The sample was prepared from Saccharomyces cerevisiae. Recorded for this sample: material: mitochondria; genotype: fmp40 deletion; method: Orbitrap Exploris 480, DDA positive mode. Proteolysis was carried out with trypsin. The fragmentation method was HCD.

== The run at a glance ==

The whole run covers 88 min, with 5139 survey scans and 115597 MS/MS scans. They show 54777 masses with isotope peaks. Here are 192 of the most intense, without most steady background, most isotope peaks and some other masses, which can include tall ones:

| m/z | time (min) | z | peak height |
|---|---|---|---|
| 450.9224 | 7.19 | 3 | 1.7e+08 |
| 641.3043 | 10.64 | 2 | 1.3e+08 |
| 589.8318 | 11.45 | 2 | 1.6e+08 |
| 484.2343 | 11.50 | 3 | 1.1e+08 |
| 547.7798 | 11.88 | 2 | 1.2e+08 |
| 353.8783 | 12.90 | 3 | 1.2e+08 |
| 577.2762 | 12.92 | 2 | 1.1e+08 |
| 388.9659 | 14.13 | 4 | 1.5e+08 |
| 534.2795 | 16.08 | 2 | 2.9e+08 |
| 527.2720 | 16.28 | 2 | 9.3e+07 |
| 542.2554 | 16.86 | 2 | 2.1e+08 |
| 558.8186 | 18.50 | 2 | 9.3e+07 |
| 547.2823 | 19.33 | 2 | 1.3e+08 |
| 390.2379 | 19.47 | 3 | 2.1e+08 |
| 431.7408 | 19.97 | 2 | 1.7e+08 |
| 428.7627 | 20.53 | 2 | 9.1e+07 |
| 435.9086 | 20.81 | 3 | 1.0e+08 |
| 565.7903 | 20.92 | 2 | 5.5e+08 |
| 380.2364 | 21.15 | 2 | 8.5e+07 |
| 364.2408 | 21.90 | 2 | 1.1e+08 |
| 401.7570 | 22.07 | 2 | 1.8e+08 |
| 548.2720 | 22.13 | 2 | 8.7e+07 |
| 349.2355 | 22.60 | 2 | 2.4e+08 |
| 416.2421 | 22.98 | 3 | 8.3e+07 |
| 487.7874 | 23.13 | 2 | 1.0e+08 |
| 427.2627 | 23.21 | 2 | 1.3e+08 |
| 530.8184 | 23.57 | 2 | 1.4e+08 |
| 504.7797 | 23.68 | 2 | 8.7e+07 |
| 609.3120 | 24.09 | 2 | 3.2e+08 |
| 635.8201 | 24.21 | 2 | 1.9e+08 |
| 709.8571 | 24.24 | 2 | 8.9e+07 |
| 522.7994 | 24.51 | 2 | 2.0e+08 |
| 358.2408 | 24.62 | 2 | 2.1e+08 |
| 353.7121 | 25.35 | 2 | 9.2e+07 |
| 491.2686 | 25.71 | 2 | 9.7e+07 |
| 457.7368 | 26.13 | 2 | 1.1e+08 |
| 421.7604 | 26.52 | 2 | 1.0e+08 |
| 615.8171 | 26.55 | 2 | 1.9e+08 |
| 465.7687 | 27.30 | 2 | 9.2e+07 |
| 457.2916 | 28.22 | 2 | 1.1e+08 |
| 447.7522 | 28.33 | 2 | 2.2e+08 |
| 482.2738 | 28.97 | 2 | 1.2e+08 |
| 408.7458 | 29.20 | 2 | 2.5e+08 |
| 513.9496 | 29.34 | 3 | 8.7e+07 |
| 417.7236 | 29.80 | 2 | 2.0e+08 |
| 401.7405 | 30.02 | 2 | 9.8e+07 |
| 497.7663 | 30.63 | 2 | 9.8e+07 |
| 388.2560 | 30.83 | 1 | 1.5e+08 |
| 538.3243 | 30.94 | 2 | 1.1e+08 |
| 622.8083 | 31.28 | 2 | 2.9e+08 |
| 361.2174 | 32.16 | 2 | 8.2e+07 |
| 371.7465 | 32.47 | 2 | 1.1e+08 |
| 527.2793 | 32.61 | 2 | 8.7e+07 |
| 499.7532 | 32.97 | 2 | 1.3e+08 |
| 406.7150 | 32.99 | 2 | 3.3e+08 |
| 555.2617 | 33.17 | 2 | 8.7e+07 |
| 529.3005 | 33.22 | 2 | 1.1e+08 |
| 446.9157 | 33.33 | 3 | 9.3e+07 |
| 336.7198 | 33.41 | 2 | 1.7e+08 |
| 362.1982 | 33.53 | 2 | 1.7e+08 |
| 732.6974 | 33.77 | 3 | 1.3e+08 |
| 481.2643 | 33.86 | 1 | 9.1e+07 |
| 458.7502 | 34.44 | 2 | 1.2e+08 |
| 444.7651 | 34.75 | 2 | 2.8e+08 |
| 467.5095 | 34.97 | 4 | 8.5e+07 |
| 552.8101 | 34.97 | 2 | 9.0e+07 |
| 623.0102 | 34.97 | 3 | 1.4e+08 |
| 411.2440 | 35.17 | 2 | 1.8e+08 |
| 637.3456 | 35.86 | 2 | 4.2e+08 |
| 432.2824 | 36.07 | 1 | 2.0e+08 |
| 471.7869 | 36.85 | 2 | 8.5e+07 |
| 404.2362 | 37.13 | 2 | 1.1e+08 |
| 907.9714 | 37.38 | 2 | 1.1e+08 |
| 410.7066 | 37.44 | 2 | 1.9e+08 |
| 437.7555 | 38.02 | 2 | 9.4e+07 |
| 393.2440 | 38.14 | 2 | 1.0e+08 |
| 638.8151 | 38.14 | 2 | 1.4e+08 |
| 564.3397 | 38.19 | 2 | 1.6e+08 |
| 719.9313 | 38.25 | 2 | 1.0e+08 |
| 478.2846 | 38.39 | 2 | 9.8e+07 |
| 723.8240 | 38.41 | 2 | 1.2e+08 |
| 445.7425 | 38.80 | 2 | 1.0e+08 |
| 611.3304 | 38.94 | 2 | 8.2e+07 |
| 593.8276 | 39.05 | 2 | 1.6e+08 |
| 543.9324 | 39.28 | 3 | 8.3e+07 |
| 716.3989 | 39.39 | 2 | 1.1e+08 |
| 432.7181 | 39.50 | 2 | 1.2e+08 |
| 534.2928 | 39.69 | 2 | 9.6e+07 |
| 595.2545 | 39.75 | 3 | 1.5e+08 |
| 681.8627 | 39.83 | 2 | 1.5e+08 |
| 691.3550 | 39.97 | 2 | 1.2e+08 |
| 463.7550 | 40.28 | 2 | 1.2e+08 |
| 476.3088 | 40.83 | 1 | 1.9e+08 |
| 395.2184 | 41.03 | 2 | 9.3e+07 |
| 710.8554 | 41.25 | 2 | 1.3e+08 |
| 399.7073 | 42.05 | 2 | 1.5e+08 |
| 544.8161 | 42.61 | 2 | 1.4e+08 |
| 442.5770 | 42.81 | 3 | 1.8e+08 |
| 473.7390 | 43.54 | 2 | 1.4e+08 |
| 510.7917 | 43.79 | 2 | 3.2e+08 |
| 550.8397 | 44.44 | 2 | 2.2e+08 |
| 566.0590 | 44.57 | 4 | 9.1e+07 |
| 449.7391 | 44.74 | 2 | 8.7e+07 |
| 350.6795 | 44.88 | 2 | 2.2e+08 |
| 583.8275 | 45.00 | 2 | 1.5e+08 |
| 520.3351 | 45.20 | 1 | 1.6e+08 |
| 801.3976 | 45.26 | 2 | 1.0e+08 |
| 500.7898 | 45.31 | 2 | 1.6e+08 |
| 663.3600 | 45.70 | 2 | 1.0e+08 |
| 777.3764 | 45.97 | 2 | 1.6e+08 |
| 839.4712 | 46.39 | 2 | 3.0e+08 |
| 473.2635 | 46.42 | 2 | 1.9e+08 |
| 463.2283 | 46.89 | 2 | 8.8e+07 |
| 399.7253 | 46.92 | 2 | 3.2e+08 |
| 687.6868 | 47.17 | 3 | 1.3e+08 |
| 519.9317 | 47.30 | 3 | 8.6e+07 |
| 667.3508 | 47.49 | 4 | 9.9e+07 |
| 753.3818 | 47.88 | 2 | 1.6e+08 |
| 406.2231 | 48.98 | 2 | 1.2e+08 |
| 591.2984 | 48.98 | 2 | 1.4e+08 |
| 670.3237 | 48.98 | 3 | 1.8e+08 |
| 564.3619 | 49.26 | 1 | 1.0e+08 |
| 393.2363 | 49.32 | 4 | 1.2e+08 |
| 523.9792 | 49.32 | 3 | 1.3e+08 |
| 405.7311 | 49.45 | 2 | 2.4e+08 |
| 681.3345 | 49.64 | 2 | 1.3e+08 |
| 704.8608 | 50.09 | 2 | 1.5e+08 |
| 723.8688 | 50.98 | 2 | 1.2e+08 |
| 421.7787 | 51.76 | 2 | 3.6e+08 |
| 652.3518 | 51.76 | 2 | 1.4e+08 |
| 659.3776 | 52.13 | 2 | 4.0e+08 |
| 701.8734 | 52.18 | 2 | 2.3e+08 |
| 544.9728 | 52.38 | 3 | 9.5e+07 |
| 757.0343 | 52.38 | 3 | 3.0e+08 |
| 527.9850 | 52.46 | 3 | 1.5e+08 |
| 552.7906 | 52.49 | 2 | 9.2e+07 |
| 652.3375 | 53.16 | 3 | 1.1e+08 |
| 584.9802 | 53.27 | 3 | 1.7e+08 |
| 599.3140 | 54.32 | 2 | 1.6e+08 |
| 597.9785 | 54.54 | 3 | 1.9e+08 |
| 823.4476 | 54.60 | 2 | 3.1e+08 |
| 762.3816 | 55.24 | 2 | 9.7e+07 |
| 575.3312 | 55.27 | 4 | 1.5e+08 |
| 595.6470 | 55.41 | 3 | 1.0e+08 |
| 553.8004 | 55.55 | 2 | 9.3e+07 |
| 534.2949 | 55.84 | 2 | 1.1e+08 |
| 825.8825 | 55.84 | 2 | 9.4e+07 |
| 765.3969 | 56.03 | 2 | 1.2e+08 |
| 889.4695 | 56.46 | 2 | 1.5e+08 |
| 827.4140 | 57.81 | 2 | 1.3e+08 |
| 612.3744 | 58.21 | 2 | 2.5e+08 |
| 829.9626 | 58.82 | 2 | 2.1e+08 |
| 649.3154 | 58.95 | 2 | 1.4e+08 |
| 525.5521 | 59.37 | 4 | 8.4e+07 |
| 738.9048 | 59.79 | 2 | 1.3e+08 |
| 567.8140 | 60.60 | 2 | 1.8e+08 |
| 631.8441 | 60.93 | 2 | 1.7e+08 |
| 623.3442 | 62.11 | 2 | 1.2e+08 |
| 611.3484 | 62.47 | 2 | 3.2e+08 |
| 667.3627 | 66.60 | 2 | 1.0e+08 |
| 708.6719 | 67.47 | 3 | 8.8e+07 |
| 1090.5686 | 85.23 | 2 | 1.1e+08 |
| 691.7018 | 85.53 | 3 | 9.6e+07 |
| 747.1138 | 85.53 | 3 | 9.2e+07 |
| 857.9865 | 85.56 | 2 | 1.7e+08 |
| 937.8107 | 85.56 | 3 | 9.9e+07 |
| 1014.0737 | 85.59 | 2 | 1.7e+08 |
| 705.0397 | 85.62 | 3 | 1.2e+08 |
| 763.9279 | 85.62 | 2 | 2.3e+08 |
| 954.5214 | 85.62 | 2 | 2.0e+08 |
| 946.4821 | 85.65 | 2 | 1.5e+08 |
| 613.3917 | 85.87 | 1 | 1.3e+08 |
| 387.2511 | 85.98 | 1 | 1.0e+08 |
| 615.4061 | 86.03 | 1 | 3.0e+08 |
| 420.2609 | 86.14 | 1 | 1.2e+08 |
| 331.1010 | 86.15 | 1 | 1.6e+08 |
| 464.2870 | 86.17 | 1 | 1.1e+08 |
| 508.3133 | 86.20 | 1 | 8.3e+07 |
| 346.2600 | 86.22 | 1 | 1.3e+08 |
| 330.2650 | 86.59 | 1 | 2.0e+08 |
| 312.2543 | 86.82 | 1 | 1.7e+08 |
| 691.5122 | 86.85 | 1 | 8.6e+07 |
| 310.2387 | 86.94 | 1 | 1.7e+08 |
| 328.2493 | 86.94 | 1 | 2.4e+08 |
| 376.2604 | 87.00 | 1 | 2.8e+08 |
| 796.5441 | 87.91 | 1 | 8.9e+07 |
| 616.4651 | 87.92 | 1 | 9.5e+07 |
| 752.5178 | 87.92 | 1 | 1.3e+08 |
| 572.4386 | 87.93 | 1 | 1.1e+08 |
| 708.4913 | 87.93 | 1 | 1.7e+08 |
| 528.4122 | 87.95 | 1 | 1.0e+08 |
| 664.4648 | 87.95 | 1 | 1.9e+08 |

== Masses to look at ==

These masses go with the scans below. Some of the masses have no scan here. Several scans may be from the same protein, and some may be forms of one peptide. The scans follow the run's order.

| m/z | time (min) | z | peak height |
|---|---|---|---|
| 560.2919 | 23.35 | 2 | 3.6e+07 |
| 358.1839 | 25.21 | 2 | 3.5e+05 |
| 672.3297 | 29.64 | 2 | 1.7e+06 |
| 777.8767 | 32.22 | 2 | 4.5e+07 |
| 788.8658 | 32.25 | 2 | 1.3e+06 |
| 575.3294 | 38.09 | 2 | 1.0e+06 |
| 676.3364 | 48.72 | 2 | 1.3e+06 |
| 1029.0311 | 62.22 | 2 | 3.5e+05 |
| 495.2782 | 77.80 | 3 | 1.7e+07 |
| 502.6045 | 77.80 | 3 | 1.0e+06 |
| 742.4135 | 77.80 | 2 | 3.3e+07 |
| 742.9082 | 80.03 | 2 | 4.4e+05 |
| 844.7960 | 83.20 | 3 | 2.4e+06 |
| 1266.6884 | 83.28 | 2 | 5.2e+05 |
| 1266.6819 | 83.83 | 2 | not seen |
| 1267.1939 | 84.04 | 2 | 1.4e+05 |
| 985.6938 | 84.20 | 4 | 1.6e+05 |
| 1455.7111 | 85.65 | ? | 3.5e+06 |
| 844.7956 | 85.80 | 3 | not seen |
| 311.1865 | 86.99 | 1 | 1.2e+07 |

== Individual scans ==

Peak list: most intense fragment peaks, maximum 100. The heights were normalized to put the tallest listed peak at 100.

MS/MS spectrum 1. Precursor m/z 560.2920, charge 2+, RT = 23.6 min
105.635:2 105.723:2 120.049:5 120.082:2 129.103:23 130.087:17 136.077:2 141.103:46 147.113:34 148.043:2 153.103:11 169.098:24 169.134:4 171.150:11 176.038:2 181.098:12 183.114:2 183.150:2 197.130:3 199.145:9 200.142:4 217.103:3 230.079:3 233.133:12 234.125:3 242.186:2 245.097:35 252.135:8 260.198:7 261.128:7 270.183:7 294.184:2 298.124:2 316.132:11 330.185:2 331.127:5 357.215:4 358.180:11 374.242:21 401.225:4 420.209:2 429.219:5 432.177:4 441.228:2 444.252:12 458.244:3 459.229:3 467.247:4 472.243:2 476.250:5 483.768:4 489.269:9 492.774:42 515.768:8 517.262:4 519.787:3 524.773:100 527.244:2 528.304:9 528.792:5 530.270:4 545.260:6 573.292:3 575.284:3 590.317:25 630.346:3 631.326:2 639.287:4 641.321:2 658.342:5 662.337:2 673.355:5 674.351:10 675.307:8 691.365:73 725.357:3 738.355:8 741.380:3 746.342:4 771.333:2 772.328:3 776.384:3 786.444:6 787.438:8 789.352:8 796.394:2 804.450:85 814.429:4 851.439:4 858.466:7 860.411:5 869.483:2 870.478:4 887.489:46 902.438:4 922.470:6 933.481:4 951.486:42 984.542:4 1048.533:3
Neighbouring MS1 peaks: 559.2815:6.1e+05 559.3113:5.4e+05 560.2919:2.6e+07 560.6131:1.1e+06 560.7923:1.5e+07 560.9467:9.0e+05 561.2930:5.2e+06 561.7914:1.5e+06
Interpretation: APM[Oxidation]LTTDNLK
Posterior probability: 99%
Alternative assignments: -
Protein: Glycerol-3-phosphate dehydrogenase, mitochondrial (GUT2, P32191)
Peak identities:
  129.103 y1-H2O
  130.087 y1-NH3
  141.103 a2
  147.113 y1
  169.098 b2
  217.103 PM[Oxidation]-CO internal
  230.079 DN internal
  233.133 M[Oxidation]L-CO internal
  242.186 y2-H2O
  245.097 PM[Oxidation] internal
  252.135 b3-CH4SO
  260.198 y2
  261.128 M[Oxidation]L internal
  298.124 b3-H2O
  316.132 b3
  331.127 TDN internal
  357.215 y3-NH3
  358.180 PM[Oxidation]L internal
  374.242 y3
  401.225 a4
  429.219 b4
  432.177 TTDN internal
  459.229 PM[Oxidation]LT internal
  472.243 y4-NH3
  476.250 y8(2+)
  489.269 y4
  492.774 y9-CH4SO(2+)
  515.768 y9-H2O(2+)
  524.773 y9(2+)
  530.270 b5
  573.292 y5-NH3
  590.317 y5
  673.355 y6-H2O
  675.307 PM[Oxidation]LTTD internal
  691.365 y6
  746.342 b7
  786.444 y7-H2O
  804.450 y7
  887.489 y8-CH4SO
  933.481 y8-H2O
  951.486 y8
  984.542 y9-CH4SO
  1048.533 y9

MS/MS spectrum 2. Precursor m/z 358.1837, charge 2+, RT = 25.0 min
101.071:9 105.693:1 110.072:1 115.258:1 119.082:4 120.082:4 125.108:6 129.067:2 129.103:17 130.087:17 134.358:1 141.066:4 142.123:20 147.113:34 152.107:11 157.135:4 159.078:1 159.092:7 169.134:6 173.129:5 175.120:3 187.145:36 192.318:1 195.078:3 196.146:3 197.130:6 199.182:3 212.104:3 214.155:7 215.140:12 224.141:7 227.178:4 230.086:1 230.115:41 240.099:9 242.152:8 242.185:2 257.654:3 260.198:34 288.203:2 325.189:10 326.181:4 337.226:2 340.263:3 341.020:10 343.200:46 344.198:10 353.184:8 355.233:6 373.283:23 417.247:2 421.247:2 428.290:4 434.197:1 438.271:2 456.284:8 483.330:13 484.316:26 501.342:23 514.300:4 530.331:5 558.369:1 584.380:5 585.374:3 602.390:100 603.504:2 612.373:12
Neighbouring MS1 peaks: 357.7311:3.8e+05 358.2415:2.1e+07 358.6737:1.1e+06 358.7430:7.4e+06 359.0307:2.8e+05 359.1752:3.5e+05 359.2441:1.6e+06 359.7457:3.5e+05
Interpretation: unidentified

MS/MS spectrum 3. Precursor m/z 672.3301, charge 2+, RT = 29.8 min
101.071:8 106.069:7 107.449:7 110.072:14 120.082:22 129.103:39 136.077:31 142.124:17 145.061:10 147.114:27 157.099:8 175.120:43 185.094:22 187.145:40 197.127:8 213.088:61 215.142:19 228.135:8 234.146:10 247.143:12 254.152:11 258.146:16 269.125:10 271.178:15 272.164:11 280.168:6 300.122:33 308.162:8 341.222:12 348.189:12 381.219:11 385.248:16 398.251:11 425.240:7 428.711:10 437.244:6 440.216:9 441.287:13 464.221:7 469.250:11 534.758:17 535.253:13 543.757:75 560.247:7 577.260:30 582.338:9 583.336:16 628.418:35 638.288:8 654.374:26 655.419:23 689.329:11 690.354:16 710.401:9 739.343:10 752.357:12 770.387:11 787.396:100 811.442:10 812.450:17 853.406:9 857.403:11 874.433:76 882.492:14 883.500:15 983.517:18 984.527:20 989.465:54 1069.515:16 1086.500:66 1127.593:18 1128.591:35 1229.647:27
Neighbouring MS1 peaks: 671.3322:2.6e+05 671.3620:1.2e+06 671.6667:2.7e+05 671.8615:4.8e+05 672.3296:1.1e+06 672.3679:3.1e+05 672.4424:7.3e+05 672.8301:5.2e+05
Interpretation: SGLPDSPLNDNSK
Posterior probability: 99%
Alternative assignments: -
Protein: Glycerol-3-phosphate dehydrogenase, mitochondrial (GUT2, P32191)
Peak identities:
  129.103 y1-H2O
  145.061 b2
  147.114 y1
  234.146 y2
  258.146 b3
  300.122 PDS internal
  348.189 y3
  428.711 y8-H2O(2+)
  440.216 PLND internal
  534.758 y10-H2O(2+)
  535.253 y10-NH3(2+)
  543.757 y10(2+)
  577.260 y5
  690.354 y6
  787.396 y7
  857.403 y8-NH3
  874.433 y8
  989.465 y9
  1086.500 y10

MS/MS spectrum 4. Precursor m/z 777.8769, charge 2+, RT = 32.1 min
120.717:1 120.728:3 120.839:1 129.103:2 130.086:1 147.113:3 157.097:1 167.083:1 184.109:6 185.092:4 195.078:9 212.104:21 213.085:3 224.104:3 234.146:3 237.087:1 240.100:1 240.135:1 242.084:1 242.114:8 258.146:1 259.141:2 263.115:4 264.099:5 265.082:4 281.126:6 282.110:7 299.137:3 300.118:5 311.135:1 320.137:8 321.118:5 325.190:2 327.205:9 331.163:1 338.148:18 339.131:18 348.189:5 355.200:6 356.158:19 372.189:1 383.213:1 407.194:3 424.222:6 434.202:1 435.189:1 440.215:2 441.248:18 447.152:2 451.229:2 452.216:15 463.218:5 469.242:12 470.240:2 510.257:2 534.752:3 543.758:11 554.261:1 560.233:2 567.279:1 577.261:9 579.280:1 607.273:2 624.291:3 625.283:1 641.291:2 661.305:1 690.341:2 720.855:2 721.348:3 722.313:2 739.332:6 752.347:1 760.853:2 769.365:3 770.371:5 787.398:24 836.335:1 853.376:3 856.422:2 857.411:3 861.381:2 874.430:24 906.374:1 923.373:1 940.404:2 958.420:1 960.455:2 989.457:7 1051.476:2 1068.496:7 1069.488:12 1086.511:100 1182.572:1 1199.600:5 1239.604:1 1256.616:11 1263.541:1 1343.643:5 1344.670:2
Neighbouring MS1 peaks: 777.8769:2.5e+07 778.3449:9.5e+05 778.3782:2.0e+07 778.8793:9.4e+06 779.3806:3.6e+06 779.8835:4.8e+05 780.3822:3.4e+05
Against scan 3, the neutral mass is about 211.09 Da heavier. Recurring here: scan 3's y3, y5, y6, y7, y8, y9, y10 and y10(2+). Moved by the same mass: scan 3's b2 to 356.158 (b4 here), b3 to 469.242 (b5 here).
Interpretation: NPSGLPDSPLNDNSK
Posterior probability: 99%
Alternative assignments: -
Protein: Glycerol-3-phosphate dehydrogenase, mitochondrial (GUT2, P32191)
Peak identities:
  129.103 y1-H2O
  130.086 y1-NH3
  147.113 y1
  157.097 PS-CO internal
  167.083 PS-H2O internal
  184.109 a2
  185.092 PS internal
  195.078 b2-NH3
  212.104 b2
  224.104 PSG-H2O internal
  234.146 y2
  240.135 SGL-H2O internal
  242.114 PSG internal
  258.146 SGL internal
  281.126 b3-H2O
  282.110 b3-NH3
  299.137 b3
  300.118 PDS internal
  325.190 PLN internal
  331.163 y3-NH3
  338.148 b4-H2O
  339.131 b4-NH3
  348.189 y3
  355.200 PSGL internal
  356.158 b4
  440.215 PLND internal
  441.248 a5
  451.229 b5-H2O
  452.216 b5-NH3
  463.218 y4
  469.242 b5
  510.257 PDSPL internal
  534.752 y10-H2O(2+)
  543.758 y10(2+)
  554.261 PLNDN internal
  560.233 y5-NH3
  567.279 PSGLPD internal
  577.261 y5
  641.291 PLNDNS internal
  690.341 y6
  720.855 y14(2+)
  769.365 prec-NH3(2+)
  770.371 y7-NH3
  787.398 y7
  856.422 y8-H2O
  857.411 y8-NH3
  874.430 y8
  989.457 y9
  1068.496 y10-H2O
  1069.488 y10-NH3
  1086.511 y10
  1182.572 y11-NH3
  1199.600 y11
  1256.616 y12
  1343.643 y13

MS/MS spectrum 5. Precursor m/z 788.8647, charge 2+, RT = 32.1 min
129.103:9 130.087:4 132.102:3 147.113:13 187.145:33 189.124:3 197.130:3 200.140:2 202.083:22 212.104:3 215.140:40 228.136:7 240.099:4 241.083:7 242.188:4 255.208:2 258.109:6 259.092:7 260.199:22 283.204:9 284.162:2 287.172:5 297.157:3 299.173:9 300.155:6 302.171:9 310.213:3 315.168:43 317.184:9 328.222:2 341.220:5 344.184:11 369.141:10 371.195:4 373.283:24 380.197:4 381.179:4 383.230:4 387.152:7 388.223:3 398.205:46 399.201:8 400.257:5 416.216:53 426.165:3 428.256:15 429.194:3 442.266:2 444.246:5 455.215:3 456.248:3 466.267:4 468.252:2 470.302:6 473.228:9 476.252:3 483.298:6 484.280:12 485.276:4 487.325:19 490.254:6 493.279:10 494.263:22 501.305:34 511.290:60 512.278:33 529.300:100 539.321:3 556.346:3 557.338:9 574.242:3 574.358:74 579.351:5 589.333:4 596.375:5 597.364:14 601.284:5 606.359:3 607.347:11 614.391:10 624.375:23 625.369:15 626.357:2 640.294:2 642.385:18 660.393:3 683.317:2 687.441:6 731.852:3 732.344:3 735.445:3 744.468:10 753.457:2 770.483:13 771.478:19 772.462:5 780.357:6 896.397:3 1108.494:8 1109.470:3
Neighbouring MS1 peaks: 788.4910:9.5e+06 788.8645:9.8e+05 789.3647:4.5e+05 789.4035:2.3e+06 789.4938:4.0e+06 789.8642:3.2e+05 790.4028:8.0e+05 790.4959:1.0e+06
Interpretation: no reliable match

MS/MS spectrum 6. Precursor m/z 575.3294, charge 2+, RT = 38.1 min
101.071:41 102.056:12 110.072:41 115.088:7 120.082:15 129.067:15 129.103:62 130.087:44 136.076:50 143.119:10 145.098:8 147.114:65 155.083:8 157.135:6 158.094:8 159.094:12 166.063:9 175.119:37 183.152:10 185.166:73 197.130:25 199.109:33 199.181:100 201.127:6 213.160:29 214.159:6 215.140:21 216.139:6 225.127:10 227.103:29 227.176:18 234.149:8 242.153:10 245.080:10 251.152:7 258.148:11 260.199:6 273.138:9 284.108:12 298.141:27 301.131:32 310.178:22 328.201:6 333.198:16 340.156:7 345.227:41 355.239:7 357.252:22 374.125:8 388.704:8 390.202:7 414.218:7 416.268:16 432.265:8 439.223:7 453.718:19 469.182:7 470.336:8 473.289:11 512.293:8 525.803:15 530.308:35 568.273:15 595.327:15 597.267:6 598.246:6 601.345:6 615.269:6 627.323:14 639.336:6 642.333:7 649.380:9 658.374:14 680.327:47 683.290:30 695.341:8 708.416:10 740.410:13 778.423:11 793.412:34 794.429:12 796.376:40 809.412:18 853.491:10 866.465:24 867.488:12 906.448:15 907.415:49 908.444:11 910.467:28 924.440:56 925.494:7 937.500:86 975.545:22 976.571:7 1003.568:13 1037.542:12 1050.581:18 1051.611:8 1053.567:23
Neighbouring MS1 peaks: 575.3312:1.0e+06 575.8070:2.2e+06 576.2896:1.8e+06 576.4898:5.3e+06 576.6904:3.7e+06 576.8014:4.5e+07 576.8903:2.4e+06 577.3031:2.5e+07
Interpretation: VLAGTTDIPLK + a sodium ion in place of a proton (+21.982 Da) (site open)
Posterior probability: 90%
Alternative assignments: -
Protein: Glycerol-3-phosphate dehydrogenase, mitochondrial (GUT2, P32191)
Peak identities:
  129.103 y1-H2O
  130.087 y1-NH3
  147.114 y1
  185.166 a2
  213.160 b2
  242.153 LAG internal
  260.199 y2
  357.252 y3
  470.336 y4
  680.327 b7
  793.412 b8
  866.465 y8
  937.500 y9
  1050.581 y10

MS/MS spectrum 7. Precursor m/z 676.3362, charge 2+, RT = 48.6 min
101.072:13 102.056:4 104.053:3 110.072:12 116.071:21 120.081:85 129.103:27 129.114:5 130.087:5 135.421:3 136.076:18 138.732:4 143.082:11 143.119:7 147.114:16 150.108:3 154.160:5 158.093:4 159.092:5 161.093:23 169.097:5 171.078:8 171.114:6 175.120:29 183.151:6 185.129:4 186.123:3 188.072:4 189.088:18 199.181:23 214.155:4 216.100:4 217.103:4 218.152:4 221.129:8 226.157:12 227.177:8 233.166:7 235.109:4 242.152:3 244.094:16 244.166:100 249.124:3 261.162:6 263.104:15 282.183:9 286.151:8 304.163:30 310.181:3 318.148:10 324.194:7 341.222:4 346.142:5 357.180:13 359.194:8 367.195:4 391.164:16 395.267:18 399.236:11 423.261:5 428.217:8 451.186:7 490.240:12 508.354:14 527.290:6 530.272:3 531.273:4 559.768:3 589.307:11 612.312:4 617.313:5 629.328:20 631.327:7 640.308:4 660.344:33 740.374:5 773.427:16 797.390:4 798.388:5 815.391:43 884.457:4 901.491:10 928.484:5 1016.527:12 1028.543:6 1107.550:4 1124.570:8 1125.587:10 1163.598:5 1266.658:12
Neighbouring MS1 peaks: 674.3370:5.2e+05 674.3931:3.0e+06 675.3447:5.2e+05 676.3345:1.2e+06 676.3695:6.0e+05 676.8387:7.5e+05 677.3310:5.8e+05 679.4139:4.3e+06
Interpretation: STFN[Deamidated]QIAVMDPK
Posterior probability: 99%
Alternative assignments: -
Protein: Glycerol-3-phosphate dehydrogenase, mitochondrial (GUT2, P32191)
Peak identities:
  101.072 imm. Q
  104.053 imm. M
  120.081 imm. F
  129.103 y1-H2O
  130.087 y1-NH3
  147.114 y1
  161.093 a2
  171.078 b2-H2O
  189.088 b2
  226.157 y2-H2O
  244.166 y2
  318.148 b3-H2O
  357.180 N[Deamidated]QI internal
  359.194 y3
  391.164 FN[Deamidated]Q internal
  428.217 N[Deamidated]QIA internal
  451.186 b4
  490.240 y4
  589.307 y5
  660.344 y6
  773.427 y7
  884.457 y8-NH3
  901.491 y8
  1016.527 y9
  1163.598 y10

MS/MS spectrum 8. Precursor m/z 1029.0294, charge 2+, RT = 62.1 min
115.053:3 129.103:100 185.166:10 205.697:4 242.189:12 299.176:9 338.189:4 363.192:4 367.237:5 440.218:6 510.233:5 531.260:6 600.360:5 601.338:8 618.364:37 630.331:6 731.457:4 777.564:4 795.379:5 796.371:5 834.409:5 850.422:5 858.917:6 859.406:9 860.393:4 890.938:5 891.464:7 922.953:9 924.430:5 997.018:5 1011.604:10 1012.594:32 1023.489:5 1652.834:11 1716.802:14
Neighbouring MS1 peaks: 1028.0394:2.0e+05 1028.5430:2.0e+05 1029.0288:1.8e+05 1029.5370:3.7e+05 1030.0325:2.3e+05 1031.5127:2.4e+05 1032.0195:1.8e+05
Interpretation: VLKPGGTFAVYEWVM[Oxidation]TDK
Posterior probability: 90%
Alternative assignments: -
Protein: Sterol 24-C-methyltransferase ERG6 (ERG6, P25087)
Peak identities:
  129.103 y1-H2O
  185.166 a2
  363.192 y3
  510.233 y4
  795.379 y6
  858.917 y15(2+)
  922.953 y16(2+)
  924.430 y7
  1023.489 y8-CH4SO
  1716.802 y15

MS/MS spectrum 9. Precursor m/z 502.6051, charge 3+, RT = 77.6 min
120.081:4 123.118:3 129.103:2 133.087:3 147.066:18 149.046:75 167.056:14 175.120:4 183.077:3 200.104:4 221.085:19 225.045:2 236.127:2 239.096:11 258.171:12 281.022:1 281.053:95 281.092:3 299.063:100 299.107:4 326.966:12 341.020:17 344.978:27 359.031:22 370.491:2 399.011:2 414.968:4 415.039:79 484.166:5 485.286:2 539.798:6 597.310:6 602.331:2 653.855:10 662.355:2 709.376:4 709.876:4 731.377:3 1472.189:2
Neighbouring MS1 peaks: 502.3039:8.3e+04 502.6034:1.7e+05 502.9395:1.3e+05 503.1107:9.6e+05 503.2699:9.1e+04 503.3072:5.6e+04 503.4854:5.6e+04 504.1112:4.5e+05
Interpretation: AQLDLVIEALNER and a sodium ion in place of a proton (+21.982 Da), position not fixed by the fragments
Posterior probability: 40%
Alternative assignments: -
Protein: Glycerol-3-phosphate dehydrogenase, mitochondrial (GUT2, P32191), if the peptide is right
Peak identities:
  175.120 y1
  183.077 b2-NH3
  200.104 b2
  597.310 y10(2+)
  602.331 y5
  653.855 y11(2+)
  662.355 b6
  709.376 y12-NH3(2+)
  709.876 y12-NH3(2+) iso1
  731.377 y6

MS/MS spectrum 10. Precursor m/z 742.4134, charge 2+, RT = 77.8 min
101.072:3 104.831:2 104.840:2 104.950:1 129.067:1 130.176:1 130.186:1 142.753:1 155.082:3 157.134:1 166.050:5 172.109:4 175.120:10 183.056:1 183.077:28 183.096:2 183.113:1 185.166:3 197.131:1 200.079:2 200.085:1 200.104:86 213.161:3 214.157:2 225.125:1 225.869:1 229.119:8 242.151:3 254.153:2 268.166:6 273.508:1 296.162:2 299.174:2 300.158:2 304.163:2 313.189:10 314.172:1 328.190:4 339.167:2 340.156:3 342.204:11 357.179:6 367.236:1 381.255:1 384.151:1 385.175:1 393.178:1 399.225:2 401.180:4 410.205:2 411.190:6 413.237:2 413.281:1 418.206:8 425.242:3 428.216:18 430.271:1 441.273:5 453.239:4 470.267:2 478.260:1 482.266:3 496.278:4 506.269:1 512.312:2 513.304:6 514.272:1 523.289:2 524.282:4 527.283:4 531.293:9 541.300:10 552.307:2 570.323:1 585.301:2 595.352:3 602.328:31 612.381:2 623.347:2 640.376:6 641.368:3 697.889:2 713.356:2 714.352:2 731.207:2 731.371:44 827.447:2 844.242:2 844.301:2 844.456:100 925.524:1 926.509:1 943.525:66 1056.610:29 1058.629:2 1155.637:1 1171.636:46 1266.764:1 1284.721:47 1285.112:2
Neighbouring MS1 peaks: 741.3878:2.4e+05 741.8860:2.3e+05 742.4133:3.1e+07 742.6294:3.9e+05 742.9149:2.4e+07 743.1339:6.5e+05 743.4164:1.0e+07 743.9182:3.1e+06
Interpretation: AQLDLVIEALNER
Posterior probability: 99%
Alternative assignments: -
Protein: Glycerol-3-phosphate dehydrogenase, mitochondrial (GUT2, P32191)
Peak identities:
  101.072 imm. Q
  172.109 a2
  175.120 y1
  183.077 b2-NH3
  185.166 LV-CO internal
  200.104 b2
  213.161 LV internal
  214.157 QL-CO internal
  229.119 LD internal
  242.151 QL internal
  296.162 b3-NH3
  299.174 ALN internal
  304.163 y2
  313.189 b3
  314.172 IEA internal
  328.190 DLV internal
  342.204 LDL internal
  357.179 QLD internal
  401.180 y3-NH3
  410.205 b4-H2O
  411.190 b4-NH3
  418.206 y3
  428.216 b4
  441.273 LDLV internal
  470.267 QLDL internal
  513.304 a5
  523.289 b5-H2O
  531.293 y4
  541.300 b5
  585.301 y5-NH3
  602.328 y5
  623.347 b6-NH3
  640.376 b6
  697.889 y12-H2O(2+)
  713.356 y6-H2O
  714.352 y6-NH3
  731.371 y6
  844.456 y7
  943.525 y8
  1056.610 y9
  1171.636 y10
  1284.721 y11

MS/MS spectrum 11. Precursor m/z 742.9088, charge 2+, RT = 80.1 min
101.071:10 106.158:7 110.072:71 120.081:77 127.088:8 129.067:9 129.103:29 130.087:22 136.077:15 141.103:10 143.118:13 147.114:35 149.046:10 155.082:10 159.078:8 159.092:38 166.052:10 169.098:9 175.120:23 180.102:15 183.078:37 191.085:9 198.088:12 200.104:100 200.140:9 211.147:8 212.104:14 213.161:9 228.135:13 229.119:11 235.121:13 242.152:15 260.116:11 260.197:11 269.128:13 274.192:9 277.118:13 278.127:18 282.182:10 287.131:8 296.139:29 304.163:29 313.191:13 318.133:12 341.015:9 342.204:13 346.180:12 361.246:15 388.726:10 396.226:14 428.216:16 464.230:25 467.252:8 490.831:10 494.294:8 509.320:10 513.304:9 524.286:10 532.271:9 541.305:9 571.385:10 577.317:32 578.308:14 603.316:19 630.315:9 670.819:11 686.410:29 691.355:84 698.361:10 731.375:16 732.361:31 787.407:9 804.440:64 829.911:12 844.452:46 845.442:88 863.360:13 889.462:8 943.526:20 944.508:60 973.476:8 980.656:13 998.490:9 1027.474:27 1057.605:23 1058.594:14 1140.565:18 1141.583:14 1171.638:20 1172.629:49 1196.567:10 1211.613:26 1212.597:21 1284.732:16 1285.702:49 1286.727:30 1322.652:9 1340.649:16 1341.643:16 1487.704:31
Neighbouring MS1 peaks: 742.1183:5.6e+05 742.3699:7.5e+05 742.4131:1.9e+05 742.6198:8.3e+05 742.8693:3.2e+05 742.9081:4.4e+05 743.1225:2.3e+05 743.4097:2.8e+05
Relative to scan 10, this peptide measures about 0.99 Da heavier. Shared peaks include that scan's b2, b3, b4, b5, y1 and y2. Moved by the same mass: scan 10's y4 to 532.271, y5 to 603.316, y6 to 732.361, y7 to 845.442, y8 to 944.508.
Interpretation: AQLDLVIEALN[Deamidated]ER
Posterior probability: 98%
Alternative assignments: -
Protein: Glycerol-3-phosphate dehydrogenase, mitochondrial (GUT2, P32191)
Peak identities:
  101.071 imm. Q
  175.120 y1
  183.078 b2-NH3
  200.104 b2
  287.131 y2-NH3
  304.163 y2
  313.191 b3
  342.204 LDL internal
  428.216 b4
  513.304 a5
  532.271 y4
  541.305 b5
  578.308 y10-NH3(2+)
  603.316 y5
  732.361 y6
  845.442 y7
  944.508 y8
  1057.605 y9
  1172.629 y10
  1285.702 y11

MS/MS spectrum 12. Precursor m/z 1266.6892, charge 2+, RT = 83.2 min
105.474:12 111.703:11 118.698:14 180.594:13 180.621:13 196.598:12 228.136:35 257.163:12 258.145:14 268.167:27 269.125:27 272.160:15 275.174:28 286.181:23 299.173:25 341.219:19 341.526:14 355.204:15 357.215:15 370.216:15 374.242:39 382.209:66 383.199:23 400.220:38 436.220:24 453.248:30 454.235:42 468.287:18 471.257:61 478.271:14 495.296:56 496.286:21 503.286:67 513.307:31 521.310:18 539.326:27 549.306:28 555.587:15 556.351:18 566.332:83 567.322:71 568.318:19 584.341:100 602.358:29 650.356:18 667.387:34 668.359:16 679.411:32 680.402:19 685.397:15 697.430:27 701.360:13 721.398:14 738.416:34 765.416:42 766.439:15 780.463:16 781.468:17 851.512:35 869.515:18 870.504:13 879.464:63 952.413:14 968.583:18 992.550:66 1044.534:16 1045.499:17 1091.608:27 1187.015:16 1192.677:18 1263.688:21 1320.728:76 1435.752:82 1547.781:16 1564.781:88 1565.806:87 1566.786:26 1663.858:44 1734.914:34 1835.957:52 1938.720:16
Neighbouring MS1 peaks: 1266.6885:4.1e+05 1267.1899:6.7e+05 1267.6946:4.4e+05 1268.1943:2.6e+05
Interpretation: LNATLAITAVEN[Deamidated]GATVLNYVEVQK
Posterior probability: 99%
Alternative assignments: -
Protein: Glycerol-3-phosphate dehydrogenase, mitochondrial (GUT2, P32191)
Peak identities:
  228.136 b2
  257.163 y2-H2O
  258.145 y2-NH3
  272.160 TAV internal
  275.174 y2
  299.173 b3
  357.215 y3-NH3
  374.242 y3
  382.209 b4-H2O
  383.199 b4-NH3
  400.220 b4
  495.296 b5-H2O
  496.286 b5-NH3
  503.286 y4
  513.307 b5
  556.351 a6
  566.332 b6-H2O
  567.322 b6-NH3
  584.341 b6
  602.358 y5
  679.411 b7-H2O
  680.402 b7-NH3
  697.430 b7
  765.416 y6
  780.463 b8-H2O
  851.512 b9-H2O
  869.515 b9
  879.464 y7
  968.583 b10
  992.550 y8
  1091.608 y9
  1192.677 y10
  1263.688 y11
  1320.728 y12
  1435.752 y13
  1547.781 y14-NH3
  1564.781 y14
  1663.858 y15
  1734.914 y16
  1835.957 y17

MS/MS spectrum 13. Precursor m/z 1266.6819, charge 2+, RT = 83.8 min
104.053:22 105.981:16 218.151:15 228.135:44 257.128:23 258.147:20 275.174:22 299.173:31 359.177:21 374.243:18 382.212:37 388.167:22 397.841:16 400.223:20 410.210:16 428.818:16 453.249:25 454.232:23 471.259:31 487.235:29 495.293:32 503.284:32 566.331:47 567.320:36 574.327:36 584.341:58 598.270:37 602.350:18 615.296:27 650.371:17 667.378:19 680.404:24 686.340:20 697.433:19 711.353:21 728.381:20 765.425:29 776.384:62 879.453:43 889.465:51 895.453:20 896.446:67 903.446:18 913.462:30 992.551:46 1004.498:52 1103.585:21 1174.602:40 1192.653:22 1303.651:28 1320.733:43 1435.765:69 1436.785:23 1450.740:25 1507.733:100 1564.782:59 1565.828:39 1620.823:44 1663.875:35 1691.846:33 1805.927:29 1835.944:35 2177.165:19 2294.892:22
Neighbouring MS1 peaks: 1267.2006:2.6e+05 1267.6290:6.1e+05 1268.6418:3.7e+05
The same precursor as scan 12. The peaks in common include scan 12's y7, y8, y10, y12, y13, y14, y15 and y17.
Interpretation: LNATLAITAVEN[Deamidated]GATVLNYVEVQK
Posterior probability: 95%
Alternative assignments: -
Protein: Glycerol-3-phosphate dehydrogenase, mitochondrial (GUT2, P32191)
Peak identities:
  228.135 b2
  258.147 y2-NH3
  275.174 y2
  299.173 b3
  374.243 y3
  382.212 b4-H2O
  400.223 b4
  495.293 b5-H2O
  503.284 y4
  566.331 b6-H2O
  567.320 b6-NH3
  584.341 b6
  602.350 y5
  680.404 b7-NH3
  697.433 b7
  765.425 y6
  879.453 y7
  992.551 y8
  1192.653 y10
  1320.733 y12
  1435.765 y13
  1564.782 y14
  1663.875 y15
  1835.944 y17

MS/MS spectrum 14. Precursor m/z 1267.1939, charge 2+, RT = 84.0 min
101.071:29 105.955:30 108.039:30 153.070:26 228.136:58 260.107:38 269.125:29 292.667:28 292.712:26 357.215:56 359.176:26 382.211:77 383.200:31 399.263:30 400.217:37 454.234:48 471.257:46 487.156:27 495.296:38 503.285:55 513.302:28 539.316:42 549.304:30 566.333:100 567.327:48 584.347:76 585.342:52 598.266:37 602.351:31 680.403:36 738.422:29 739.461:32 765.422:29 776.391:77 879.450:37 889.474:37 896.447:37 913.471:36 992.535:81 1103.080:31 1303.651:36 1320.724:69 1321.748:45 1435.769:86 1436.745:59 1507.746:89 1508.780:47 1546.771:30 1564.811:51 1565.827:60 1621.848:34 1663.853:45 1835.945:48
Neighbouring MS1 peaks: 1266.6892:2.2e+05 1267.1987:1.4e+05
Interpretation: LNATLAITAVEN[Deamidated]GATVLNYVEVQK via the M+1 peak
Posterior probability: 90%
Alternative assignments: -
Protein: Glycerol-3-phosphate dehydrogenase, mitochondrial (GUT2, P32191)
Peak identities:
  101.071 imm. Q
  228.136 b2
  357.215 y3-NH3
  382.211 b4-H2O
  383.200 b4-NH3
  399.263 TLAI internal
  400.217 b4
  495.296 b5-H2O
  503.285 y4
  513.302 b5
  566.333 b6-H2O
  584.347 b6
  602.351 y5
  680.403 b7-NH3
  765.422 y6
  879.450 y7
  992.535 y8
  1320.724 y12
  1435.769 y13
  1546.771 y14-H2O
  1564.811 y14
  1565.827 y14 iso1
  1663.853 y15
  1835.945 y17

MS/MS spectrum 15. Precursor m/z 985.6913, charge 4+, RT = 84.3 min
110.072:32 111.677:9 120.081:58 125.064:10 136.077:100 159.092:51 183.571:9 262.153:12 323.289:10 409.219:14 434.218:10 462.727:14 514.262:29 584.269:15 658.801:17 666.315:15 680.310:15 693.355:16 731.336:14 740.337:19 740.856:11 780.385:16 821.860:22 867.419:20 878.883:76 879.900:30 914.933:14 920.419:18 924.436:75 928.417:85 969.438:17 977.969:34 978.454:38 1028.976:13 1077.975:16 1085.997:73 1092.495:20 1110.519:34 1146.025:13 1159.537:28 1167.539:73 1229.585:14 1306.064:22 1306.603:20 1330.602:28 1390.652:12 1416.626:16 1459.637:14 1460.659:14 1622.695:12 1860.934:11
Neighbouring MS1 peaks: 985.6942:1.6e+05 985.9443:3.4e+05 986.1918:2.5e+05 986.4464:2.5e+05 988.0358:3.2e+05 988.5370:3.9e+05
Interpretation: RLEDYNEATHSYYNVVTDFYEYGWGSSFHFSR
Posterior probability: 99%
Alternative assignments: -
Protein: Sterol 24-C-methyltransferase ERG6 (ERG6, P25087)
Peak identities:
  110.072 imm. H
  120.081 imm. F
  136.077 imm. Y
  159.092 imm. W
  262.153 y2
  409.219 y3
  434.218 y7(2+)
  462.727 y8(2+)
  514.262 b4
  584.269 y10(2+)
  658.801 b11(2+)
  693.355 y5
  731.336 b12-H2O(2+)
  740.337 b12(2+)
  780.385 y6
  821.860 b13(2+)
  867.419 y7
  878.883 b14(2+)
  920.419 b7
  924.436 y8
  928.417 b15(2+)
  969.438 b16-NH3(2+)
  977.969 b16(2+)
  1085.997 b18(2+)
  1092.495 b9
  1110.519 y9
  1159.537 b19(2+)
  1167.539 y10
  1229.585 b10
  1330.602 y11
  1459.637 y12
  1622.695 y13

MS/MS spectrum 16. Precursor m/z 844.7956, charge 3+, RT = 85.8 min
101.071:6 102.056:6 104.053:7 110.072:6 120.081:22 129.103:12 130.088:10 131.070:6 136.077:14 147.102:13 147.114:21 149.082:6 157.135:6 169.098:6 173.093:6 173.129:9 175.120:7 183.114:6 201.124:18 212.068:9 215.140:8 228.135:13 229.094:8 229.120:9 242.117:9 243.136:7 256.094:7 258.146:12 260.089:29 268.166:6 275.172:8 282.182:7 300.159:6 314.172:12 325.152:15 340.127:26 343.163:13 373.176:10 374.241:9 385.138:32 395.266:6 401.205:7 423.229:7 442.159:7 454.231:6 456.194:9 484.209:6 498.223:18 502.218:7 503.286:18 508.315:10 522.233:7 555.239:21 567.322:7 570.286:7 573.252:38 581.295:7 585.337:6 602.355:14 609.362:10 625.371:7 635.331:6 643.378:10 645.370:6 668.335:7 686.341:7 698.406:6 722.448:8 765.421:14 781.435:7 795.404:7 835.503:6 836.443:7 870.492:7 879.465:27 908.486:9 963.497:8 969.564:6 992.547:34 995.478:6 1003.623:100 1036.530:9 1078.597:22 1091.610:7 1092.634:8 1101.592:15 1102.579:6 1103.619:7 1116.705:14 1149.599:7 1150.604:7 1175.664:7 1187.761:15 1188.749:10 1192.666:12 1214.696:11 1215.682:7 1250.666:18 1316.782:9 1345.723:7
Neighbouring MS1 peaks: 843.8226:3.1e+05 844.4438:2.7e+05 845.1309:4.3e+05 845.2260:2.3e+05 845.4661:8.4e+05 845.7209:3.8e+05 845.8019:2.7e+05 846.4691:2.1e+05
Same neutral mass as scan 12, in a different charge state, but 3 min later. A modification may sit on another residue here, which would move the fragments between the two sites. Recurring here: that scan's y3, y4, y5, y6, y7, y8, y9 and y10.
Interpretation: LN[Deamidated]ATLAITAVENGATVLNYVEVQK
Posterior probability: 90%
Alternative assignments: -
Protein: Glycerol-3-phosphate dehydrogenase, mitochondrial (GUT2, P32191)
Peak identities:
  101.071 imm. Q
  102.056 imm. E
  129.103 y1-H2O
  130.088 y1-NH3
  136.077 imm. Y
  147.114 y1
  201.124 a2
  229.120 b2
  243.136 y4-H2O(2+)
  258.146 y2-NH3
  275.172 y2
  300.159 b3
  325.152 VEN-H2O internal
  343.163 VEN internal
  374.241 y3
  401.205 b4
  503.286 y4
  567.322 b6-H2O
  585.337 b6
  602.355 y5
  698.406 b7
  765.421 y6
  870.492 b9
  879.465 y7
  969.564 b10
  992.547 y8
  1091.610 y9
  1192.666 y10

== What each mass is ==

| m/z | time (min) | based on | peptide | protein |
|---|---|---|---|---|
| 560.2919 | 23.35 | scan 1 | APM[Oxidation]LTTDNLK | GUT2 |
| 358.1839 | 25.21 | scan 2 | unknown | - |
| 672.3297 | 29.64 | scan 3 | SGLPDSPLNDNSK | GUT2 |
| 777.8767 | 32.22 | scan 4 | NPSGLPDSPLNDNSK | GUT2 |
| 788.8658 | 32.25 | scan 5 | unknown | - |
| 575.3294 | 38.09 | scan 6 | VLAGTTDIPLK with a sodium ion in place of a proton (+21.982 Da); the site is not settled | GUT2 |
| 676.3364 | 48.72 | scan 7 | STFN[Deamidated]QIAVMDPK | GUT2 |
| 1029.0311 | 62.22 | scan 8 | VLKPGGTFAVYEWVM[Oxidation]TDK | ERG6 |
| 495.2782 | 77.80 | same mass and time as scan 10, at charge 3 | AQLDLVIEALNER | GUT2 |
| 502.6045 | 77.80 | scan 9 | AQLDLVIEALNER and a sodium ion in place of a proton (+21.982 Da), position not fixed by the fragments (only a guess) | GUT2, if the peptide is right |
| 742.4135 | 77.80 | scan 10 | AQLDLVIEALNER | GUT2 |
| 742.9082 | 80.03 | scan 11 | AQLDLVIEALN[Deamidated]ER | GUT2 |
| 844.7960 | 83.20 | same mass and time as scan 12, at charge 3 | LNATLAITAVEN[Deamidated]GATVLNYVEVQK | GUT2 |
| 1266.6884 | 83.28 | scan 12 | LNATLAITAVEN[Deamidated]GATVLNYVEVQK | GUT2 |
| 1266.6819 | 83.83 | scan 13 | LNATLAITAVEN[Deamidated]GATVLNYVEVQK | GUT2 |
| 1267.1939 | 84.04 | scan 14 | LNATLAITAVEN[Deamidated]GATVLNYVEVQK via the M+1 peak | GUT2 |
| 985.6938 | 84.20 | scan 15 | RLEDYNEATHSYYNVVTDFYEYGWGSSFHFSR | ERG6 |
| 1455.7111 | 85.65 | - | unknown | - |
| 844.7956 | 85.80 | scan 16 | LN[Deamidated]ATLAITAVENGATVLNYVEVQK | GUT2 |
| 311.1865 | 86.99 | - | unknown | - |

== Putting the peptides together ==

- Scans 1, 3, 4, 6, 7, 10, 11, 12, 13, 14 and 16: 7 peptides of Glycerol-3-phosphate dehydrogenase, mitochondrial (GUT2, P32191). These scans cover residues 130-142, 202-211, 226-249, 297-311, 314-325 and 368-378 of its 649 residues. Scan 9 may belong here too.
- Scans 8 and 15: 2 peptides of Sterol 24-C-methyltransferase ERG6 (ERG6, P25087). These scans cover residues 62-93 and 213-230 of its 383 residues.